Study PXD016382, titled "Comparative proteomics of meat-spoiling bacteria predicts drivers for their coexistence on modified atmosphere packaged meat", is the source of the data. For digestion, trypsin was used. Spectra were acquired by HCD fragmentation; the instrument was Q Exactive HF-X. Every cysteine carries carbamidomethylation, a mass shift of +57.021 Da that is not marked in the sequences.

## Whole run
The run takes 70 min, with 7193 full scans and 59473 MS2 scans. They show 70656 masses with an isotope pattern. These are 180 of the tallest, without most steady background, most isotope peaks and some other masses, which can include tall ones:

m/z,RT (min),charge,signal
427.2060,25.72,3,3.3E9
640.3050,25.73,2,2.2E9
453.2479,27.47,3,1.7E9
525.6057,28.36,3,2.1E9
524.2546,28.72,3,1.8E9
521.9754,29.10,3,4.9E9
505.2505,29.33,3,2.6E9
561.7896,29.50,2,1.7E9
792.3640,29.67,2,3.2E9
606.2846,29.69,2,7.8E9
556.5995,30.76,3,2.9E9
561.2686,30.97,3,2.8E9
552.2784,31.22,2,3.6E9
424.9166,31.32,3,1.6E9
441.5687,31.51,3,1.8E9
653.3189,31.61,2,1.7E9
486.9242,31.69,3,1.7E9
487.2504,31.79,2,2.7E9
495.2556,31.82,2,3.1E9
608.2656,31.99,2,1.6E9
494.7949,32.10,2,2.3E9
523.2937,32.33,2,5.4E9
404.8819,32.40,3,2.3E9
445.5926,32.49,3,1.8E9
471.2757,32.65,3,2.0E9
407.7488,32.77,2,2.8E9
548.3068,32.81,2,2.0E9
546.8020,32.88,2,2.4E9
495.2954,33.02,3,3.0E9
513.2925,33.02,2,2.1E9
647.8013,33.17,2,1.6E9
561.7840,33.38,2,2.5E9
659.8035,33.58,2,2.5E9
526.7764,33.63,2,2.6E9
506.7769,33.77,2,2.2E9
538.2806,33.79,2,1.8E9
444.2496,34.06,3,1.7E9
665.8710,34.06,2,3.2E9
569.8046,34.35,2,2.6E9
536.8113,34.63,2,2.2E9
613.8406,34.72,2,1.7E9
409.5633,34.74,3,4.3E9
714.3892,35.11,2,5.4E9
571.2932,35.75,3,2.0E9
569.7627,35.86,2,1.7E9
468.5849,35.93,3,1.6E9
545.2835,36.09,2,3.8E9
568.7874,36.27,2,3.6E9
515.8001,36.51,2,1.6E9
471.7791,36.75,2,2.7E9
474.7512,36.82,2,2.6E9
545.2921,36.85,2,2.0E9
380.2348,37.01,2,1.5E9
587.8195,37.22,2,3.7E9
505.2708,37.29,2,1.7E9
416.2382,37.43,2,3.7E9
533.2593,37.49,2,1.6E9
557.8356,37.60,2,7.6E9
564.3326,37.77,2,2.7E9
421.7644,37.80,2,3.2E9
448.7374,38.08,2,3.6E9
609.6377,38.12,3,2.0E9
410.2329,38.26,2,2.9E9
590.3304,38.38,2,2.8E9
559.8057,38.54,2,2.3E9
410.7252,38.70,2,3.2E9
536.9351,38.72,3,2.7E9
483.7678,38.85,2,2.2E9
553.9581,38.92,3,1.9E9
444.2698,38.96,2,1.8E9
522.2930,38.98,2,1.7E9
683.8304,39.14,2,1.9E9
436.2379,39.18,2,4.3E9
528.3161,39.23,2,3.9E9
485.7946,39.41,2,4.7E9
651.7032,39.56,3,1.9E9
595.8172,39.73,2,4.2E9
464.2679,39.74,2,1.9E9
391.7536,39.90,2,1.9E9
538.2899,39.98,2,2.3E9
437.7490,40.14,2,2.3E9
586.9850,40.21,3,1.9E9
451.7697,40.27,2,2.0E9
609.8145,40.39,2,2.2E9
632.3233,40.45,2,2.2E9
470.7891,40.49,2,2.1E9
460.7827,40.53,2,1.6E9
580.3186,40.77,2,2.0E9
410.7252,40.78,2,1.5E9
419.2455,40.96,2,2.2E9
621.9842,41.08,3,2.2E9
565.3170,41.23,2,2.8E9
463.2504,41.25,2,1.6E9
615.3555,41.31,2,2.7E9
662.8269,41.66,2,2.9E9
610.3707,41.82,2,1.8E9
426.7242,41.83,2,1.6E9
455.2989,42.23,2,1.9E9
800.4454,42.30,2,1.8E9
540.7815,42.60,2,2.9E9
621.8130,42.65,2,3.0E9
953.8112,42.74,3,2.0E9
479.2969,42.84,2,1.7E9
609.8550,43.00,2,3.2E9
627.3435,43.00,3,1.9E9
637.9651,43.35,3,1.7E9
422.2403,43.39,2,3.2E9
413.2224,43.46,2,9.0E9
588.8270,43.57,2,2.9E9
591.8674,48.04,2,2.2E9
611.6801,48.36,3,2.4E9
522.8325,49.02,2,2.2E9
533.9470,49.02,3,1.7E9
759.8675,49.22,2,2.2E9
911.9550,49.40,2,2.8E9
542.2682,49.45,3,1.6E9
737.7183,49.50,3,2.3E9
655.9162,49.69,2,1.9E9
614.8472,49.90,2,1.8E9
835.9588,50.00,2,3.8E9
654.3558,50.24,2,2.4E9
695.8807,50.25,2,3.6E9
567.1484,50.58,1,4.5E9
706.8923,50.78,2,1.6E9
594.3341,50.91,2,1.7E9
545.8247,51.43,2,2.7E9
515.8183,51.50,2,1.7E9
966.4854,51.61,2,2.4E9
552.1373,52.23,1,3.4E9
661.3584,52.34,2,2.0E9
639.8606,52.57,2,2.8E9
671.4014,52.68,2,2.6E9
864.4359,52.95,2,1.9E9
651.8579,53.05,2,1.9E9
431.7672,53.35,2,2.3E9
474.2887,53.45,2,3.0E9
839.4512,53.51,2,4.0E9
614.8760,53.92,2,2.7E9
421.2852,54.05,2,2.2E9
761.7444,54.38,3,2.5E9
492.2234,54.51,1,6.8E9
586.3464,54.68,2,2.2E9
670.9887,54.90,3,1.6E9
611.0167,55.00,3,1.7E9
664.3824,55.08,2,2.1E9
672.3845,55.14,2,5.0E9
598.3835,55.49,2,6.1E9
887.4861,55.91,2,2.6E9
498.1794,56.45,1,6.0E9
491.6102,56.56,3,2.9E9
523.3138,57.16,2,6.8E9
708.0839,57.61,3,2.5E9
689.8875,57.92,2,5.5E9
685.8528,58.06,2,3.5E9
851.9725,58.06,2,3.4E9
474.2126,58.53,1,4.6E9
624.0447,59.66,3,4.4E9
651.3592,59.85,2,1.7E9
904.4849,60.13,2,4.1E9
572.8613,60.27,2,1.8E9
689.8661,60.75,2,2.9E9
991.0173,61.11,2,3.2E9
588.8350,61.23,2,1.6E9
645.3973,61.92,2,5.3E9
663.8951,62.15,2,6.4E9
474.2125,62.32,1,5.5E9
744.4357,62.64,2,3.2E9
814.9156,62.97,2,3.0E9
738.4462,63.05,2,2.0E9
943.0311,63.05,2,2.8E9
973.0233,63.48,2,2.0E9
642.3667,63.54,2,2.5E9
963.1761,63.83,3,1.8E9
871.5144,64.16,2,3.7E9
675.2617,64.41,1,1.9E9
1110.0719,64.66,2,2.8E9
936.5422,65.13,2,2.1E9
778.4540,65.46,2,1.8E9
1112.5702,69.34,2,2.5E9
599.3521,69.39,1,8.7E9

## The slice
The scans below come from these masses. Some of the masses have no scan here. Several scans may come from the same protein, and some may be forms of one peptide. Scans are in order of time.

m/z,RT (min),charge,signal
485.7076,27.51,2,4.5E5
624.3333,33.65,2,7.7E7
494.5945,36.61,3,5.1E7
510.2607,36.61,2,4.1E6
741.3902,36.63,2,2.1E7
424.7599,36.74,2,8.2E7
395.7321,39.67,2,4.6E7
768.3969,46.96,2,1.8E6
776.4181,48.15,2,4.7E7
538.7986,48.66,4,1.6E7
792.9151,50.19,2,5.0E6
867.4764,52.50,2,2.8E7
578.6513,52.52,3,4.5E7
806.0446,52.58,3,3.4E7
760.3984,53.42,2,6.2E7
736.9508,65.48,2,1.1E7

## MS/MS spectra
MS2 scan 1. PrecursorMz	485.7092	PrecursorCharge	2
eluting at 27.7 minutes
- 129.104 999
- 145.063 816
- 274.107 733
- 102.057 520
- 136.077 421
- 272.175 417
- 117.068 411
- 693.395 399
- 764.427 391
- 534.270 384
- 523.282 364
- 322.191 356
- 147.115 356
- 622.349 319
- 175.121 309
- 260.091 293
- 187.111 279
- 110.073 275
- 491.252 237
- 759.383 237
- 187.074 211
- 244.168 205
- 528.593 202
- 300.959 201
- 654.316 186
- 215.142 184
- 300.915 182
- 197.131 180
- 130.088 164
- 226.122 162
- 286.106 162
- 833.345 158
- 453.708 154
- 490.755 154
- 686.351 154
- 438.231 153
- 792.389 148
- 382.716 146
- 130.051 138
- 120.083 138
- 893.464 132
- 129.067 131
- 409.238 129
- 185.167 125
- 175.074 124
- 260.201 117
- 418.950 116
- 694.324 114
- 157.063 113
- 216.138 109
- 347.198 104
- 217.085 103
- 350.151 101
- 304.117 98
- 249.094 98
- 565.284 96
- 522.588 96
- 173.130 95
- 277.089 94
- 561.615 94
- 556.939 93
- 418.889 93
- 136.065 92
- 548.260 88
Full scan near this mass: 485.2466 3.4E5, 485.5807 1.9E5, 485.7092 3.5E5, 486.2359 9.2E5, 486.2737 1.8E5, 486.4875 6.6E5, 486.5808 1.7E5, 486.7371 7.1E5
Identified fragments:
175.121 → y1 +R
322.191 → y2 +F
565.284 → y4 +QD
694.324 → y5 +E
277.089 → b2 +M[Oxidation]E
249.094 → a2
453.708 → precursor-CH4SO^2+
102.057 → imm E
120.083 → imm F
Rank 1: M[Oxidation]EEQDFR
Estimated probability: 0.90
From: Lactate dehydrogenase (CKN69_07015, A0A7Z8CYU2)
Further peaks fit a co-eluting peptide: SGEISSEAAVNHPR [z=3] - b2 145.063, y2 272.175, b3 274.107, y3 409.238, y4 523.282, y5 622.349, y7 764.427, y8 893.464

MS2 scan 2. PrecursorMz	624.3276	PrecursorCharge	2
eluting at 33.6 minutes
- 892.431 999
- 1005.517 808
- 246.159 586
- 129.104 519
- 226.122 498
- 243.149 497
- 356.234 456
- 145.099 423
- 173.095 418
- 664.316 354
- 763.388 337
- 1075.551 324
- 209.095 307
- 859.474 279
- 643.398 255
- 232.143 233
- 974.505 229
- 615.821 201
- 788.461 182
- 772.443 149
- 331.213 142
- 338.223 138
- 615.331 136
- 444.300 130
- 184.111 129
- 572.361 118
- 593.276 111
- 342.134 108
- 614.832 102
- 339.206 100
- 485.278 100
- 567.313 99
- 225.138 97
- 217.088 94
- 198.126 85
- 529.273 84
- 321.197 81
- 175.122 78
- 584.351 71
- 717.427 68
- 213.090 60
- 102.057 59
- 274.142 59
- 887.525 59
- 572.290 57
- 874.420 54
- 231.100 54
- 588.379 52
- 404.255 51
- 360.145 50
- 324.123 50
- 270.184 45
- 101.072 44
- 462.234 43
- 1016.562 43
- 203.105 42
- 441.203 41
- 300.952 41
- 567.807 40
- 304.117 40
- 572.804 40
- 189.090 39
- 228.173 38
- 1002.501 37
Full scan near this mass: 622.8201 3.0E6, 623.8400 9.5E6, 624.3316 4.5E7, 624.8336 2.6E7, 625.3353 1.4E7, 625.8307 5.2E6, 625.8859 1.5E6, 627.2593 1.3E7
Identified fragments:
175.122 → y1 +R
246.159 → y2 +A
462.234 → y4 +TD
593.276 → y5 +M
664.316 → y6 +A
763.388 → y7 +V
892.431 → y8 +E
1005.517 → y9 +I
567.313 → y10^2+ +K
243.149 → b2 +NK
356.234 → b3 +I
485.278 → b4 +E
584.351 → b5 +V
1002.501 → b9
874.420 → y8-H2O
225.138 → b2-H2O
226.122 → b2-NH3
338.223 → b3-H2O
339.206 → b3-NH3
974.505 → a9
615.331 → precursor-H2O^2+
615.821 → precursor-NH3^2+
102.057 → imm E
Rank 1: NKIEVAMTDAR
Estimated probability: 0.90
From: Lactate dehydrogenase (CKN69_07015, A0A7Z8CYU2)
Further peaks fit a co-eluting peptide: ETEVAEALKEK [z=2] - b2 231.100, b3 360.145, y3 404.255, y5 588.379, y6 717.427, y7 788.461

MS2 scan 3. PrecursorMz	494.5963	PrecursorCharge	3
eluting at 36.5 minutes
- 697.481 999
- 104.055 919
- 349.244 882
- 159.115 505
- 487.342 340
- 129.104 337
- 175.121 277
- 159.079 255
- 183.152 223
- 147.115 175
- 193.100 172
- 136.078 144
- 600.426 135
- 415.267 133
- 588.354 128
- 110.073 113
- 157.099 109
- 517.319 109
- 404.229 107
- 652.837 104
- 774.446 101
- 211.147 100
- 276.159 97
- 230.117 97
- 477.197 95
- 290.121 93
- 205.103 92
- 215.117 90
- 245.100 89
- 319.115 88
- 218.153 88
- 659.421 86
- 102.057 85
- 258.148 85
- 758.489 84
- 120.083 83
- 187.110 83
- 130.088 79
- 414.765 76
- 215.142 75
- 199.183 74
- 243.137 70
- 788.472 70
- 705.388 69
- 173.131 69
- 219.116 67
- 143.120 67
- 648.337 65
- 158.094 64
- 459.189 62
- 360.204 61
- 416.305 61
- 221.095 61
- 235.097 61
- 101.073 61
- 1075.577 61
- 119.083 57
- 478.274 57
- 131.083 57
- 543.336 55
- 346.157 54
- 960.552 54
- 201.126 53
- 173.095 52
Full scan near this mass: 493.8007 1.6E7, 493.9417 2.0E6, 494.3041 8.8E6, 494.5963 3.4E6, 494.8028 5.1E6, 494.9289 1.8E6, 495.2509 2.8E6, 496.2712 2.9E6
Identified fragments:
147.115 → y1 +K
659.421 → y6
774.446 → y7 +D
960.552 → y9 +SV
1075.577 → y10 +D
648.337 → y12^2+ +GY
187.110 → b2 +SV
129.104 → y1-H2O
130.088 → y1-NH3
159.115 → a2
102.057 → imm E
136.078 → imm Y
Rank 1: SVGYDSVDIEAAKK
Estimated probability: 0.90
From: Lactate dehydrogenase (CKN69_07015, A0A7Z8CYU2)
Further peaks fit a co-eluting peptide: TGMPIALKR [z=2] - b2 159.079, y1 175.121, b3 290.121, y3 416.305, y4 487.342, y5 600.426, y6 697.481

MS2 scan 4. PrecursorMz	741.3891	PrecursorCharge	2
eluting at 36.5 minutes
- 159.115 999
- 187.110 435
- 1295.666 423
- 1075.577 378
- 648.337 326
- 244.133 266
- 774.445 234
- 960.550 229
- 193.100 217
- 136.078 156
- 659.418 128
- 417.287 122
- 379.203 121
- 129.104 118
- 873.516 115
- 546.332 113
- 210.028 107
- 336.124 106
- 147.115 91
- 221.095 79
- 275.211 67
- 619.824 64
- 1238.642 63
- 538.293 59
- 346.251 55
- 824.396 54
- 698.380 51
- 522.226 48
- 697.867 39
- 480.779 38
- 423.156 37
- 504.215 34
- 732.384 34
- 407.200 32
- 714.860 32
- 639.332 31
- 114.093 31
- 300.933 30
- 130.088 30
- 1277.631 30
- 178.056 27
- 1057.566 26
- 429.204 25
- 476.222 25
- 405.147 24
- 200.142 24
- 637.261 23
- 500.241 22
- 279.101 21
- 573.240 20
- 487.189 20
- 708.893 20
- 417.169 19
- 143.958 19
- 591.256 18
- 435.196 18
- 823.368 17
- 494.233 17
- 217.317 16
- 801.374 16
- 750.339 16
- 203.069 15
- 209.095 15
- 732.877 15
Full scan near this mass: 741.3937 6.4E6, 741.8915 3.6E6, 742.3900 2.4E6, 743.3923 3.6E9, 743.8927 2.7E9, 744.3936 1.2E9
The same neutral mass as scan 3, at another charge and at about the same time. Recurring here: that scan's b2, y1, y6, y7, y9, y10 and y12^2+.
Identified fragments:
147.115 → y1 +K
275.211 → y2 +K
346.251 → y3 +A
417.287 → y4 +A
546.332 → y5 +E
659.418 → y6 +I
774.445 → y7 +D
873.516 → y8 +V
960.550 → y9 +S
480.779 → y9^2+
1075.577 → y10 +D
538.293 → y10^2+
1238.642 → y11 +Y
619.824 → y11^2+
1295.666 → y12 +G
648.337 → y12^2+
697.867 → y13^2+ +V
187.110 → b2 +SV
244.133 → b3 +G
407.200 → b4 +Y
522.226 → b5 +D
129.104 → y1-H2O
130.088 → y1-NH3
1057.566 → y10-H2O
639.332 → y12-H2O^2+
504.215 → b5-H2O
159.115 → a2
379.203 → a4
494.233 → a5
732.384 → precursor-H2O^2+
732.877 → precursor-NH3^2+
193.100 → internal-GY-CO
200.142 → internal-AK
203.069 → internal-DS
221.095 → internal-GY
279.101 → internal-YD
336.124 → internal-GYD
417.169 → internal-DSVD
423.156 → internal-GYDS
429.204 → internal-DIEA
435.196 → internal-VGYD
136.078 → imm Y
Rank 1: SVGYDSVDIEAAKK
Estimated probability: 0.99
From: Lactate dehydrogenase (CKN69_07015, A0A7Z8CYU2)

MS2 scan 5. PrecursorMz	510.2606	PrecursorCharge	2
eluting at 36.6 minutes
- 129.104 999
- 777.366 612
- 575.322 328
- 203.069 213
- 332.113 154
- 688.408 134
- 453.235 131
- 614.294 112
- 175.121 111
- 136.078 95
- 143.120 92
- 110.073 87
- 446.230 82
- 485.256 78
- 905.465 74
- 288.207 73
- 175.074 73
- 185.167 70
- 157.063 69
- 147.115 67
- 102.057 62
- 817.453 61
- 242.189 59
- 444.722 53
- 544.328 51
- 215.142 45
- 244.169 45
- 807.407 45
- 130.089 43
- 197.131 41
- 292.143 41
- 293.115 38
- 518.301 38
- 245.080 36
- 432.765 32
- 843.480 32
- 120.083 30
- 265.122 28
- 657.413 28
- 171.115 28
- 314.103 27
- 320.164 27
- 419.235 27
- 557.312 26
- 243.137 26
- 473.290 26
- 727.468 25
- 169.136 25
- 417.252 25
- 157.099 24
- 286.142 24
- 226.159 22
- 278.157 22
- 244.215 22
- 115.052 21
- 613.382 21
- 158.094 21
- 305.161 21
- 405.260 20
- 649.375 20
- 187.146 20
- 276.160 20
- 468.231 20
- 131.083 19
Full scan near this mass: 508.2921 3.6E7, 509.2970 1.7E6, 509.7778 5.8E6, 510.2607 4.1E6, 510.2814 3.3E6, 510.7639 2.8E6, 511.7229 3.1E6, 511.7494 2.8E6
Identified fragments:
175.121 → y1 +R
288.207 → y2 +I
417.252 → y3 +E
518.301 → y4 +T
575.322 → y5 +G
688.408 → y6 +L
817.453 → y7 +E
203.069 → b2 +SD
332.113 → b3 +E
158.094 → y1-NH3
557.312 → y5-H2O
314.103 → b3-H2O
175.074 → a2
102.057 → imm E
Rank 1: SDELGTEIR
Estimated probability: 0.50
Not ruled out: SDELGTELR, probability 0.50
Mass alone cannot separate the I and L versions.
From: Cardiolipin synthase (cls, A0AAW8R6A7)

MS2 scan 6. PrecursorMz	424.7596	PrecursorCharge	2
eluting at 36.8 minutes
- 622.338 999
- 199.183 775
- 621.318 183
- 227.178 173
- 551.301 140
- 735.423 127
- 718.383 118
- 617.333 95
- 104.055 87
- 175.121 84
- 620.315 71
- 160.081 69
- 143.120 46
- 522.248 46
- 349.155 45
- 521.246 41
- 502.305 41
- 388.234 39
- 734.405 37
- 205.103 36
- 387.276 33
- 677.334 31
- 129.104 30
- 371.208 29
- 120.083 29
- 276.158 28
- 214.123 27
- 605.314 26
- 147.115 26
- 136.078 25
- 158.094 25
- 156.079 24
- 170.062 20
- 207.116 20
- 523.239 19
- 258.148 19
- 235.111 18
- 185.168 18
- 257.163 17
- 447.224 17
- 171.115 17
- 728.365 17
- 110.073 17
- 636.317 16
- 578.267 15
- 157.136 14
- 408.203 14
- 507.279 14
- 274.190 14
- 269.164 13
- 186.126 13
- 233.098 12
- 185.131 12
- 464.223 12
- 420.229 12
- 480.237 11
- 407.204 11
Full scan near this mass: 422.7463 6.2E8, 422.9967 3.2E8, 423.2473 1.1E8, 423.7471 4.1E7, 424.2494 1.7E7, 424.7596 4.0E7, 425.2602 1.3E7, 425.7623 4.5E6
Identified fragments:
175.121 → y1 +R
274.190 → y2 +V
388.234 → y3 +N
551.301 → y4 +Y
622.338 → y5 +A
735.423 → y6 +I
227.178 → b2 +LI
158.094 → y1-NH3
257.163 → y2-NH3
371.208 → y3-NH3
605.314 → y5-NH3
199.183 → a2
157.136 → internal-IA-CO
185.131 → internal-IA
186.126 → internal-NV-CO
207.116 → internal-AY-CO
214.123 → internal-NV
235.111 → internal-AY
349.155 → internal-AYN
136.078 → imm Y
Rank 1: LIAYNVR
Estimated probability: 0.99
From: Lactate dehydrogenase (CKN69_07015, A0A7Z8CYU2)
Further peaks fit a co-eluting peptide: LIVGGMEK [z=2] - y1 147.115, y2 276.158, y3 407.204, y4 464.223, y5 521.246, y6 620.315

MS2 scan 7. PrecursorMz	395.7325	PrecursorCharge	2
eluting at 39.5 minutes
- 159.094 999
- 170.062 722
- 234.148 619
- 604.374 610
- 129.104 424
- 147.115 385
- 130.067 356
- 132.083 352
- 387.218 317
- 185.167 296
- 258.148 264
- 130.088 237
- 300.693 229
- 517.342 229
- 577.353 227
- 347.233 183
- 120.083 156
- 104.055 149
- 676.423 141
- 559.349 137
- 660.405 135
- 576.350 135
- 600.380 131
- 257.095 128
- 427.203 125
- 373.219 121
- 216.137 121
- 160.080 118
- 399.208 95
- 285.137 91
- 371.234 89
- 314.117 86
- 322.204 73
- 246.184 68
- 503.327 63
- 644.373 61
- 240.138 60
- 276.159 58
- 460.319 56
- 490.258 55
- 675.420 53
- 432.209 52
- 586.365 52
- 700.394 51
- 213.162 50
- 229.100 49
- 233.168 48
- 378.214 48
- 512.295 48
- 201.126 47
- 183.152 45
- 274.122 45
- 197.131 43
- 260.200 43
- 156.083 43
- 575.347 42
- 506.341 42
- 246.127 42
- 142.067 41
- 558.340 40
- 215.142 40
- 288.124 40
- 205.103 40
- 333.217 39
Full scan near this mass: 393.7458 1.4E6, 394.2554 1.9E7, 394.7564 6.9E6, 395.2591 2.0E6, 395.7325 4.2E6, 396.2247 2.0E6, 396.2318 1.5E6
Identified fragments:
147.115 → y1 +K
234.148 → y2 +S
347.233 → y3 +I
460.319 → y4 +L
517.342 → y5 +G
604.374 → y6 +S
274.122 → b2 +WS
129.104 → y1-H2O
130.088 → y1-NH3
216.137 → y2-H2O
586.365 → y6-H2O
246.127 → a2
387.218 → precursor-NH3^2+
240.138 → internal-SGL-H2O
258.148 → internal-SGL
371.234 → internal-SGLI
159.094 → imm W
Rank 1: WSGLISK
Estimated probability: 0.99
From: Lactate dehydrogenase (CKN69_07015, A0A7Z8CYU2)

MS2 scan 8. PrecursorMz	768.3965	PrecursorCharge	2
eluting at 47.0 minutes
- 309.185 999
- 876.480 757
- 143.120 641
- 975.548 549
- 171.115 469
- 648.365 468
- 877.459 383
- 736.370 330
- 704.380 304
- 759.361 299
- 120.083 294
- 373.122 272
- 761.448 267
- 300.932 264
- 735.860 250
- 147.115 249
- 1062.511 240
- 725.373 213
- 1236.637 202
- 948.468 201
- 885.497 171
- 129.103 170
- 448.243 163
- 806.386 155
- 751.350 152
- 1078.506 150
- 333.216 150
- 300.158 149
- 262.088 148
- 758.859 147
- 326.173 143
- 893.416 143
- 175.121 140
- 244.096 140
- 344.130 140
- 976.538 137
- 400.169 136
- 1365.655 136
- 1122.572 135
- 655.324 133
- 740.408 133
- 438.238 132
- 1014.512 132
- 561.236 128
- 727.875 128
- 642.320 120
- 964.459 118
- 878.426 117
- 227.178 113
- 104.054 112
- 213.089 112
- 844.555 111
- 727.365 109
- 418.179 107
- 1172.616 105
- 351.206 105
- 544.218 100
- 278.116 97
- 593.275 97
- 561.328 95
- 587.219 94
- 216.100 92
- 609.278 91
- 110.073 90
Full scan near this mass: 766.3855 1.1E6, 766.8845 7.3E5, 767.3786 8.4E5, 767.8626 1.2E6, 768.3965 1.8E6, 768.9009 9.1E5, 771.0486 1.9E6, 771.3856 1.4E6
Identified fragments:
147.115 → y1 +K
333.216 → y3 +SV
448.243 → y4 +D
561.328 → y5 +L
648.365 → y6 +S
761.448 → y7 +I
876.480 → y8 +D
975.548 → y9 +V
1122.572 → y10 +M[Oxidation]
1236.637 → y11 +N
1365.655 → y12 +E
171.115 → b2 +AV
300.158 → b3 +E
561.236 → b5 +NM[Oxidation]
129.103 → y1-H2O
544.218 → b5-NH3
143.120 → a2
104.054 → imm M
Rank 1: AVENM[Oxidation]VDISLDSVK
Estimated probability: 0.99
From: Lactate dehydrogenase (CKN69_07015, A0A7Z8CYU2)
Further peaks fit a co-eluting peptide: M[Oxidation]PDLNAANVESAMR [z=2] - y1 175.121, y5 593.275, y7 806.386, y9 948.468, y10 1062.511

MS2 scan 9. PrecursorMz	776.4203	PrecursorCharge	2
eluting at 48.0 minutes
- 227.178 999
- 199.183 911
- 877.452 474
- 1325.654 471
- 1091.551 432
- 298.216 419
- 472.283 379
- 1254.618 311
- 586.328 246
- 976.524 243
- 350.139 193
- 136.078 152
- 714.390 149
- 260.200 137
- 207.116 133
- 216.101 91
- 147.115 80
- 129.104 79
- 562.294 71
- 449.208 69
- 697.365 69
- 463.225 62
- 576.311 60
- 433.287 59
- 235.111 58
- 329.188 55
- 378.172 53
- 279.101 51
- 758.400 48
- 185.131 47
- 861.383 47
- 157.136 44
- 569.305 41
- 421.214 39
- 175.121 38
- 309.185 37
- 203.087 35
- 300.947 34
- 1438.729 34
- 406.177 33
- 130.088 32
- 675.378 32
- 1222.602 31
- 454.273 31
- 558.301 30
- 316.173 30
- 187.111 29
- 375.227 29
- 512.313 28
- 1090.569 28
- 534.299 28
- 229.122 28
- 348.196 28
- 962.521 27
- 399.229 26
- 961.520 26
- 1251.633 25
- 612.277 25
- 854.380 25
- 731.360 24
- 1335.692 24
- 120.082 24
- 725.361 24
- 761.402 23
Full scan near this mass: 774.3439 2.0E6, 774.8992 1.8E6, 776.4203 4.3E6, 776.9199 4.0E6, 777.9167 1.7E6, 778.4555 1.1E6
Identified fragments:
147.115 → y1 +K
260.200 → y2 +L
375.227 → y3 +D
472.283 → y4 +P
586.328 → y5 +N
714.390 → y6 +Q
877.452 → y7 +Y
976.524 → y8 +V
1091.551 → y9 +D
1254.618 → y10 +Y
1325.654 → y11 +A
1438.729 → y12 +L
227.178 → b2 +IL
298.216 → b3 +A
576.311 → b5 +YD
675.378 → b6 +V
129.104 → y1-H2O
130.088 → y1-NH3
454.273 → y4-H2O
569.305 → y5-NH3
697.365 → y6-NH3
558.301 → b5-H2O
199.183 → a2
157.136 → internal-LA-CO
185.131 → internal-LA
207.116 → internal-AY-CO
229.122 → internal-DL
235.111 → internal-AY
279.101 → internal-YD
348.196 → internal-LAY
350.139 → internal-AYD
378.172 → internal-YDV
406.177 → internal-YQN
449.208 → internal-AYDV
463.225 → internal-LAYD
136.078 → imm Y
Rank 1: ILAYDVYQNPDLK
Estimated probability: 0.99
From: Lactate dehydrogenase (CKN69_07015, A0A7Z8CYU2)

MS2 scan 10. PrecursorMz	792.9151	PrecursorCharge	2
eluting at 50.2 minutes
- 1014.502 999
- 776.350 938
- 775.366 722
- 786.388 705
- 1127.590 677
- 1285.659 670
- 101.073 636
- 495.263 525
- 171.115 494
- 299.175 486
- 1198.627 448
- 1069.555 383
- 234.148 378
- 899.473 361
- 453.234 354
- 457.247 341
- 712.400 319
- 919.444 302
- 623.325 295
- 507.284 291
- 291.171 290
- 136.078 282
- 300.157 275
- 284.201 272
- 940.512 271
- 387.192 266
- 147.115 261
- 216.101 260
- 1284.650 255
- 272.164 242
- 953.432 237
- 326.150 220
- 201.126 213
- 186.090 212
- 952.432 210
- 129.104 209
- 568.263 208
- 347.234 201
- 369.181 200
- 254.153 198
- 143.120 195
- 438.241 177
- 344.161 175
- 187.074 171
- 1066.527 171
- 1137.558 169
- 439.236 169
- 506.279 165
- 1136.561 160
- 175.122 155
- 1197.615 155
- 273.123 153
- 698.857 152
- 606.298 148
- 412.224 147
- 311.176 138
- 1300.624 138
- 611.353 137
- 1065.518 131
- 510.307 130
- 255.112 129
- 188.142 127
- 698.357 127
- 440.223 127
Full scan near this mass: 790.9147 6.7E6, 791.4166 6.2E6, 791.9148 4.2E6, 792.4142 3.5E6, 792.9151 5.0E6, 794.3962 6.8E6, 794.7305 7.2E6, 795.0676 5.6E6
Identified fragments:
147.115 → y1 +K
234.148 → y2 +S
291.171 → y3 +G
438.241 → y4 +F
495.263 → y5 +G
623.325 → y6 +Q
786.388 → y7 +Y
899.473 → y8 +I
1014.502 → y9 +D
1127.590 → y10 +I
1198.627 → y11 +A
1285.659 → y12 +S
171.115 → b2 +IG
299.175 → b3 +Q
457.247 → b5 +SA
129.104 → y1-H2O
606.298 → y6-NH3
698.357 → y13-H2O^2+
698.857 → y13-NH3^2+
369.181 → b4-NH3
439.236 → b5-H2O
440.223 → b5-NH3
143.120 → a2
186.090 → internal-GQ
216.101 → internal-QS
254.153 → internal-SAI-H2O
255.112 → internal-GQS-H2O
272.164 → internal-SAI
273.123 → internal-GQS
300.157 → internal-AID
344.161 → internal-GQSA
387.192 → internal-SAID
101.073 → imm Q
136.078 → imm Y
Rank 1: IGQSAIDIYQGFGSK with an M+1 precursor
Estimated probability: 0.98
From: Lactate dehydrogenase (CKN69_07015, A0A7Z8CYU2)

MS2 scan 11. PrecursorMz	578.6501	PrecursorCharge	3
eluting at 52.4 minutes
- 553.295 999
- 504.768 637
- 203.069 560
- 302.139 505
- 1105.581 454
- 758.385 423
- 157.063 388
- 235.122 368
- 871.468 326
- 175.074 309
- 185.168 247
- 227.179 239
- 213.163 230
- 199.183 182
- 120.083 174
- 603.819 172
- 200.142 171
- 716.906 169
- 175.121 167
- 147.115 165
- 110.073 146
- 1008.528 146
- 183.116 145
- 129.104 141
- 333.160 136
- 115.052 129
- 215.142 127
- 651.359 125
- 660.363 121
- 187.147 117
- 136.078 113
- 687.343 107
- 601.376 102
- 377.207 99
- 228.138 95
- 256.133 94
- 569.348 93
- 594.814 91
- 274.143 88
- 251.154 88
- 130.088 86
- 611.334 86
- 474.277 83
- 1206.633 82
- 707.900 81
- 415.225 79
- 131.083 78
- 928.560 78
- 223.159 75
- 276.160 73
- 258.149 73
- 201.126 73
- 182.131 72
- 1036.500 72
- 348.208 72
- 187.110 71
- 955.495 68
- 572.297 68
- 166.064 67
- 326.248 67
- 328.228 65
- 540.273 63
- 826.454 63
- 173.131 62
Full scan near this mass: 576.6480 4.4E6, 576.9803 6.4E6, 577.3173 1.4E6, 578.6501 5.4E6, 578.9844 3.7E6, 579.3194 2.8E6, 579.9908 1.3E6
Identified fragments:
147.115 → y1 +K
276.160 → y2 +E
377.207 → y3 +T
540.273 → y4 +Y
687.343 → y5 +F
758.385 → y6 +A
871.468 → y7 +I
1008.528 → y8 +H
504.768 → y8^2+
1105.581 → y9 +P
553.295 → y9^2+
1206.633 → y10 +T
603.819 → y10^2+
660.363 → y11^2+ +L
716.906 → y12^2+ +L
203.069 → b2 +SD
302.139 → b3 +V
415.225 → b4 +L
129.104 → y1-H2O
130.088 → y1-NH3
258.149 → y2-H2O
594.814 → y10-H2O^2+
651.359 → y11-H2O^2+
707.900 → y12-H2O^2+
175.074 → a2
274.143 → a3
185.168 → internal-VL-CO
187.147 → internal-LT-CO
199.183 → internal-LL-CO
213.163 → internal-VL
215.142 → internal-LT
223.159 → internal-HI-CO
227.179 → internal-LL
235.122 → internal-PH
251.154 → internal-HI
326.248 → internal-VLL
328.228 → internal-LLT
348.208 → internal-PHI
110.073 → imm H
120.083 → imm F
136.078 → imm Y
Rank 1: SDVLLTPHIAFYTEK
Estimated probability: 0.99
From: Lactate dehydrogenase (CKN69_07015, A0A7Z8CYU2)

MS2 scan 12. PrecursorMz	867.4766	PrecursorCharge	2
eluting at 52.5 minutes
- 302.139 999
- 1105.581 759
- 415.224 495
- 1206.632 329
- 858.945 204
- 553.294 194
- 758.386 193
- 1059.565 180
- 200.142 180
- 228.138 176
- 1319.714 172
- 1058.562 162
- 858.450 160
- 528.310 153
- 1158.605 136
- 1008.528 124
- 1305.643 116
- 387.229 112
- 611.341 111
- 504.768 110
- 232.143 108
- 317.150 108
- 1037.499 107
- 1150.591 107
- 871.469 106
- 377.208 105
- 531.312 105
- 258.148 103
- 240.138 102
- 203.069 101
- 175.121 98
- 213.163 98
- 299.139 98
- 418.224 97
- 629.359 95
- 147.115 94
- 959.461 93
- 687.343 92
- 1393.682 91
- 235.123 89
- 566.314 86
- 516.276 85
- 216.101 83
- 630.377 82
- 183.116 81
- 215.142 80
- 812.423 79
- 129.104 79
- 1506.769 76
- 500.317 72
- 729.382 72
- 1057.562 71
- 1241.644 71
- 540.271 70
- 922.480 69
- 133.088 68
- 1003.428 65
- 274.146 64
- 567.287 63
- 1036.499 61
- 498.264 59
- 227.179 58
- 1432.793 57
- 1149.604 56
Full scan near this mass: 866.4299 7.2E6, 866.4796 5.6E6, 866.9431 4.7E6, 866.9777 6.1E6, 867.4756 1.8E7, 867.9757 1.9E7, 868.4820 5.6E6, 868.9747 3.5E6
The same neutral mass as scan 11, in a different charge state and at about the same time. The peaks in common include that scan's y5, y6, y7, y8, y8^2+, y9, y9^2+ and y10.
Identified fragments:
147.115 → y1 +K
377.208 → y3 +TE
540.271 → y4 +Y
687.343 → y5 +F
758.386 → y6 +A
871.469 → y7 +I
1008.528 → y8 +H
504.768 → y8^2+
1105.581 → y9 +P
553.294 → y9^2+
1206.632 → y10 +T
1319.714 → y11 +L
1432.793 → y12 +L
203.069 → b2 +SD
302.139 → b3 +V
415.224 → b4 +L
528.310 → b5 +L
629.359 → b6 +T
129.104 → y1-H2O
258.148 → y2-H2O
274.146 → a3
387.229 → a4
500.317 → a5
213.163 → internal-VL
215.142 → internal-LT
227.179 → internal-LL
235.123 → internal-PH
566.314 → internal-PHIAF
729.382 → internal-PHIAFY
Rank 1: SDVLLTPHIAFYTEK
Estimated probability: 0.90
From: Lactate dehydrogenase (CKN69_07015, A0A7Z8CYU2)
Further peaks fit a co-eluting peptide: TNTIM[Oxidation]GDENIVLWGR [z=2] - y1 175.121, b2 216.101, y2 232.143, b3 317.150, y3 418.224, y4 531.312, y5 630.377, y10 1158.605, y11 1305.643

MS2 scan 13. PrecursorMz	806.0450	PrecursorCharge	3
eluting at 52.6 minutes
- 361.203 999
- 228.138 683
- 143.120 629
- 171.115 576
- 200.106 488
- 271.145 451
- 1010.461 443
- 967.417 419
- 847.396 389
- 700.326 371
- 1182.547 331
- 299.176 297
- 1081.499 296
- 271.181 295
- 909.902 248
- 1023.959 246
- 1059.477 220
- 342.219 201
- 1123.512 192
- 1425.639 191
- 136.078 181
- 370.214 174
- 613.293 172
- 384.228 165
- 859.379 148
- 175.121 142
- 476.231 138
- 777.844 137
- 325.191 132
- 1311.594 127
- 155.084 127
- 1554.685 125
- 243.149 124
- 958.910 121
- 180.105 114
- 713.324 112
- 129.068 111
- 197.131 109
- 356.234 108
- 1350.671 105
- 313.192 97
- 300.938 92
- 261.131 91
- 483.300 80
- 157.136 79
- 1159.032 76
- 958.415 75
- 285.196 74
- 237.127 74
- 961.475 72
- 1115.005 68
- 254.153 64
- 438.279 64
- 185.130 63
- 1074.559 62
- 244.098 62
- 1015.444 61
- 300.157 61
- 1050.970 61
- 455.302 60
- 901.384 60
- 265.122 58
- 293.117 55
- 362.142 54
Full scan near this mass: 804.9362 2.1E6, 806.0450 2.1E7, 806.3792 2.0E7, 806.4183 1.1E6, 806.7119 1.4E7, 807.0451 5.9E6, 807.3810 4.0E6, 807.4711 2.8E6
Identified fragments:
175.121 → y1 +R
361.203 → y2 +W
476.231 → y3 +D
613.293 → y4 +H
700.326 → y5 +S
847.396 → y6 +F
1010.461 → y7 +Y
1081.499 → y8 +A
1182.547 → y9 +T
1311.594 → y10 +E
1425.639 → y11 +N
713.324 → y11^2+
1554.685 → y12 +E
777.844 → y12^2+
859.379 → y13^2+ +Y
909.902 → y14^2+ +T
967.417 → y15^2+ +D
1023.959 → y16^2+ +L
1059.477 → y17^2+ +A
1123.512 → y19^2+ +GA
1159.032 → y20^2+ +A
171.115 → b2 +VA
228.138 → b3 +G
299.176 → b4 +A
370.214 → b5 +A
483.300 → b6 +L
901.384 → y14-NH3^2+
958.415 → y15-H2O^2+
958.910 → y15-NH3^2+
1015.444 → y16-NH3^2+
1050.970 → y17-NH3^2+
1115.005 → y19-NH3^2+
143.120 → a2
271.181 → a4
342.219 → a5
455.302 → a6
129.068 → internal-AG
157.136 → internal-AL-CO
185.130 → internal-AL
200.106 → internal-AGA
237.127 → internal-TY-CO
244.098 → internal-EN
265.122 → internal-TY
271.145 → internal-AGAA
293.117 → internal-YE
313.192 → internal-GAAL
136.078 → imm Y
Rank 1: VAGAALDTYENETAYFSHDWR
Estimated probability: 0.99
From: Lactate dehydrogenase (CKN69_07015, A0A7Z8CYU2)

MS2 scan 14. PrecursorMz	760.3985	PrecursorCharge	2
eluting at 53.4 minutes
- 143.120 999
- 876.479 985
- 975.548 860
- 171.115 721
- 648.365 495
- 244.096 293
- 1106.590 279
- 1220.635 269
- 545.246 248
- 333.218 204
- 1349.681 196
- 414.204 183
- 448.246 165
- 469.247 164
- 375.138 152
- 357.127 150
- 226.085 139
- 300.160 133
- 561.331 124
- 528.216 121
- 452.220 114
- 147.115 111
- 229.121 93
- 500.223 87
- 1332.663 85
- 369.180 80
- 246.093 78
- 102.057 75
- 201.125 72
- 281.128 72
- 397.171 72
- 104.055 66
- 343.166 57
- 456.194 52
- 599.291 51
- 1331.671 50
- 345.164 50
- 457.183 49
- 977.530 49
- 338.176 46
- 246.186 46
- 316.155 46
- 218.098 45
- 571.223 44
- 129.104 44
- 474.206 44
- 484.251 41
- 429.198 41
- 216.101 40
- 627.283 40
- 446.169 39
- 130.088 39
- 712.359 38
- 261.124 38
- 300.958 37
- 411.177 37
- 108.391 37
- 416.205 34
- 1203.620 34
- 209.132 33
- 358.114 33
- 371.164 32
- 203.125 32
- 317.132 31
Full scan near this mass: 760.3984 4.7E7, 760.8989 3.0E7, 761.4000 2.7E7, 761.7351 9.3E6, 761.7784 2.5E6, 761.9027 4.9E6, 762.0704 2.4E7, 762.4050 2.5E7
Against scan 8, this peptide measures about 16.00 Da lighter. Recurring here: that scan's b3, y1, y3, y4, y5, y6, y8 and y9. Shifted by that mass: scan 8's b5 to 545.246, y10 to 1106.590, y11 to 1220.635, y12 to 1349.681.
Identified fragments:
147.115 → y1 +K
246.186 → y2 +V
333.218 → y3 +S
448.246 → y4 +D
561.331 → y5 +L
648.365 → y6 +S
876.479 → y8 +DI
975.548 → y9 +V
1106.590 → y10 +M
1220.635 → y11 +N
1349.681 → y12 +E
171.115 → b2 +AV
300.160 → b3 +E
414.204 → b4 +N
545.246 → b5 +M
129.104 → y1-H2O
130.088 → y1-NH3
1331.671 → y12-H2O
1332.663 → y12-NH3
528.216 → b5-NH3
627.283 → b6-NH3
143.120 → a2
201.125 → internal-IS
216.101 → internal-EN-CO
218.098 → internal-NM-CO
226.085 → internal-EN-H2O
229.121 → internal-VE
244.096 → internal-EN
246.093 → internal-NM
316.155 → internal-DIS
343.166 → internal-VEN
345.164 → internal-NMV
357.127 → internal-ENM-H2O
375.138 → internal-ENM
474.206 → internal-VENM
102.057 → imm E
104.055 → imm M
Rank 1: AVENMVDISLDSVK
Estimated probability: 0.99
From: Lactate dehydrogenase (CKN69_07015, A0A7Z8CYU2)

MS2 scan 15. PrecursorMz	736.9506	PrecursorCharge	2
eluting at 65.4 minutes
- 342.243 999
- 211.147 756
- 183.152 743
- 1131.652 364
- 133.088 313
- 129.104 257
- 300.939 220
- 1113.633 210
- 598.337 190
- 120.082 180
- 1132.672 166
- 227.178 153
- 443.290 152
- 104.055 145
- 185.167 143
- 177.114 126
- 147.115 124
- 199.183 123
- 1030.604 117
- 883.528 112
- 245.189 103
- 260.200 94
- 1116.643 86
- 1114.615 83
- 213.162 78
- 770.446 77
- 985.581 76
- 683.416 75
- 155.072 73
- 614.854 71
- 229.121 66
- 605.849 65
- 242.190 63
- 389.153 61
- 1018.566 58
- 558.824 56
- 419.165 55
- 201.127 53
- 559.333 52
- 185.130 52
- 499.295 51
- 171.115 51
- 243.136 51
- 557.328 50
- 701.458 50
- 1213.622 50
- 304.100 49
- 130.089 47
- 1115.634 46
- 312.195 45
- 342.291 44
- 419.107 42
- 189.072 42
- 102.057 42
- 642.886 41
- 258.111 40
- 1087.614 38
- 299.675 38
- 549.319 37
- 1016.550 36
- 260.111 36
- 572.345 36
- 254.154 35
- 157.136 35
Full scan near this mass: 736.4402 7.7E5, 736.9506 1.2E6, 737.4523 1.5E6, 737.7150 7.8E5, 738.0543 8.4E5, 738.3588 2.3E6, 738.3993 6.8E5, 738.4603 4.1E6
Identified fragments:
245.189 → y2 +IL
342.243 → y3 +P
443.290 → y4 +T
242.190 → b2 +LK
499.295 → b4 +EQ
683.416 → b6 +LA
770.446 → b7 +S
883.528 → b8 +L
1030.604 → b9 +F
1131.652 → b10 +T
614.854 → b11^2+ +P
227.178 → y2-H2O
572.345 → y5-H2O
1113.633 → b10-H2O
1114.615 → b10-NH3
557.328 → b10-H2O^2+
605.849 → b11-H2O^2+
312.195 → internal-TPI
102.057 → imm E
120.082 → imm F
Rank 1: LKEQLASLFTPIL
Estimated probability: 0.99
From: Cardiolipin synthase (cls, A0AAW8R6A7)

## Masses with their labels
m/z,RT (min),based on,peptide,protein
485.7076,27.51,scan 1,M[Oxidation]EEQDFR,Lactate dehydrogenase (A0A7Z8CYU2)
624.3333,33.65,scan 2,NKIEVAMTDAR,Lactate dehydrogenase (A0A7Z8CYU2)
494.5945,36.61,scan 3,SVGYDSVDIEAAKK,Lactate dehydrogenase (A0A7Z8CYU2)
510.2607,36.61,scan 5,SDELGTEIR (I or L uncertain),cls
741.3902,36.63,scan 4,SVGYDSVDIEAAKK,Lactate dehydrogenase (A0A7Z8CYU2)
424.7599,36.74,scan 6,LIAYNVR,Lactate dehydrogenase (A0A7Z8CYU2)
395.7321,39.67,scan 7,WSGLISK,Lactate dehydrogenase (A0A7Z8CYU2)
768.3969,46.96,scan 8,AVENM[Oxidation]VDISLDSVK,Lactate dehydrogenase (A0A7Z8CYU2)
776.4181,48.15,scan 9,ILAYDVYQNPDLK,Lactate dehydrogenase (A0A7Z8CYU2)
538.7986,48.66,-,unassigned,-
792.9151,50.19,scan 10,IGQSAIDIYQGFGSK with an M+1 precursor,Lactate dehydrogenase (A0A7Z8CYU2)
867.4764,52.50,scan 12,SDVLLTPHIAFYTEK,Lactate dehydrogenase (A0A7Z8CYU2)
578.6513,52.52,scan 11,SDVLLTPHIAFYTEK,Lactate dehydrogenase (A0A7Z8CYU2)
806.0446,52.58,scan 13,VAGAALDTYENETAYFSHDWR,Lactate dehydrogenase (A0A7Z8CYU2)
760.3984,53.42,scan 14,AVENMVDISLDSVK,Lactate dehydrogenase (A0A7Z8CYU2)
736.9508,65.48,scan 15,LKEQLASLFTPIL,cls

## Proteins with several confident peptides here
- Scans 1, 2, 3, 4, 6, 7, 8, 9, 10, 11, 12, 13 and 14: 10 peptides of Lactate dehydrogenase (CKN69_07015, A0A7Z8CYU2). These scans cover residues 3-9, 23-33, 76-89, 127-140, 155-182, 252-272 and 288-316 of its 329 residues.
- Scans 5 and 15: 2 peptides of Cardiolipin synthase (cls, A0AAW8R6A7). These scans cover residues 169-177 and 493-505 of its 505 residues.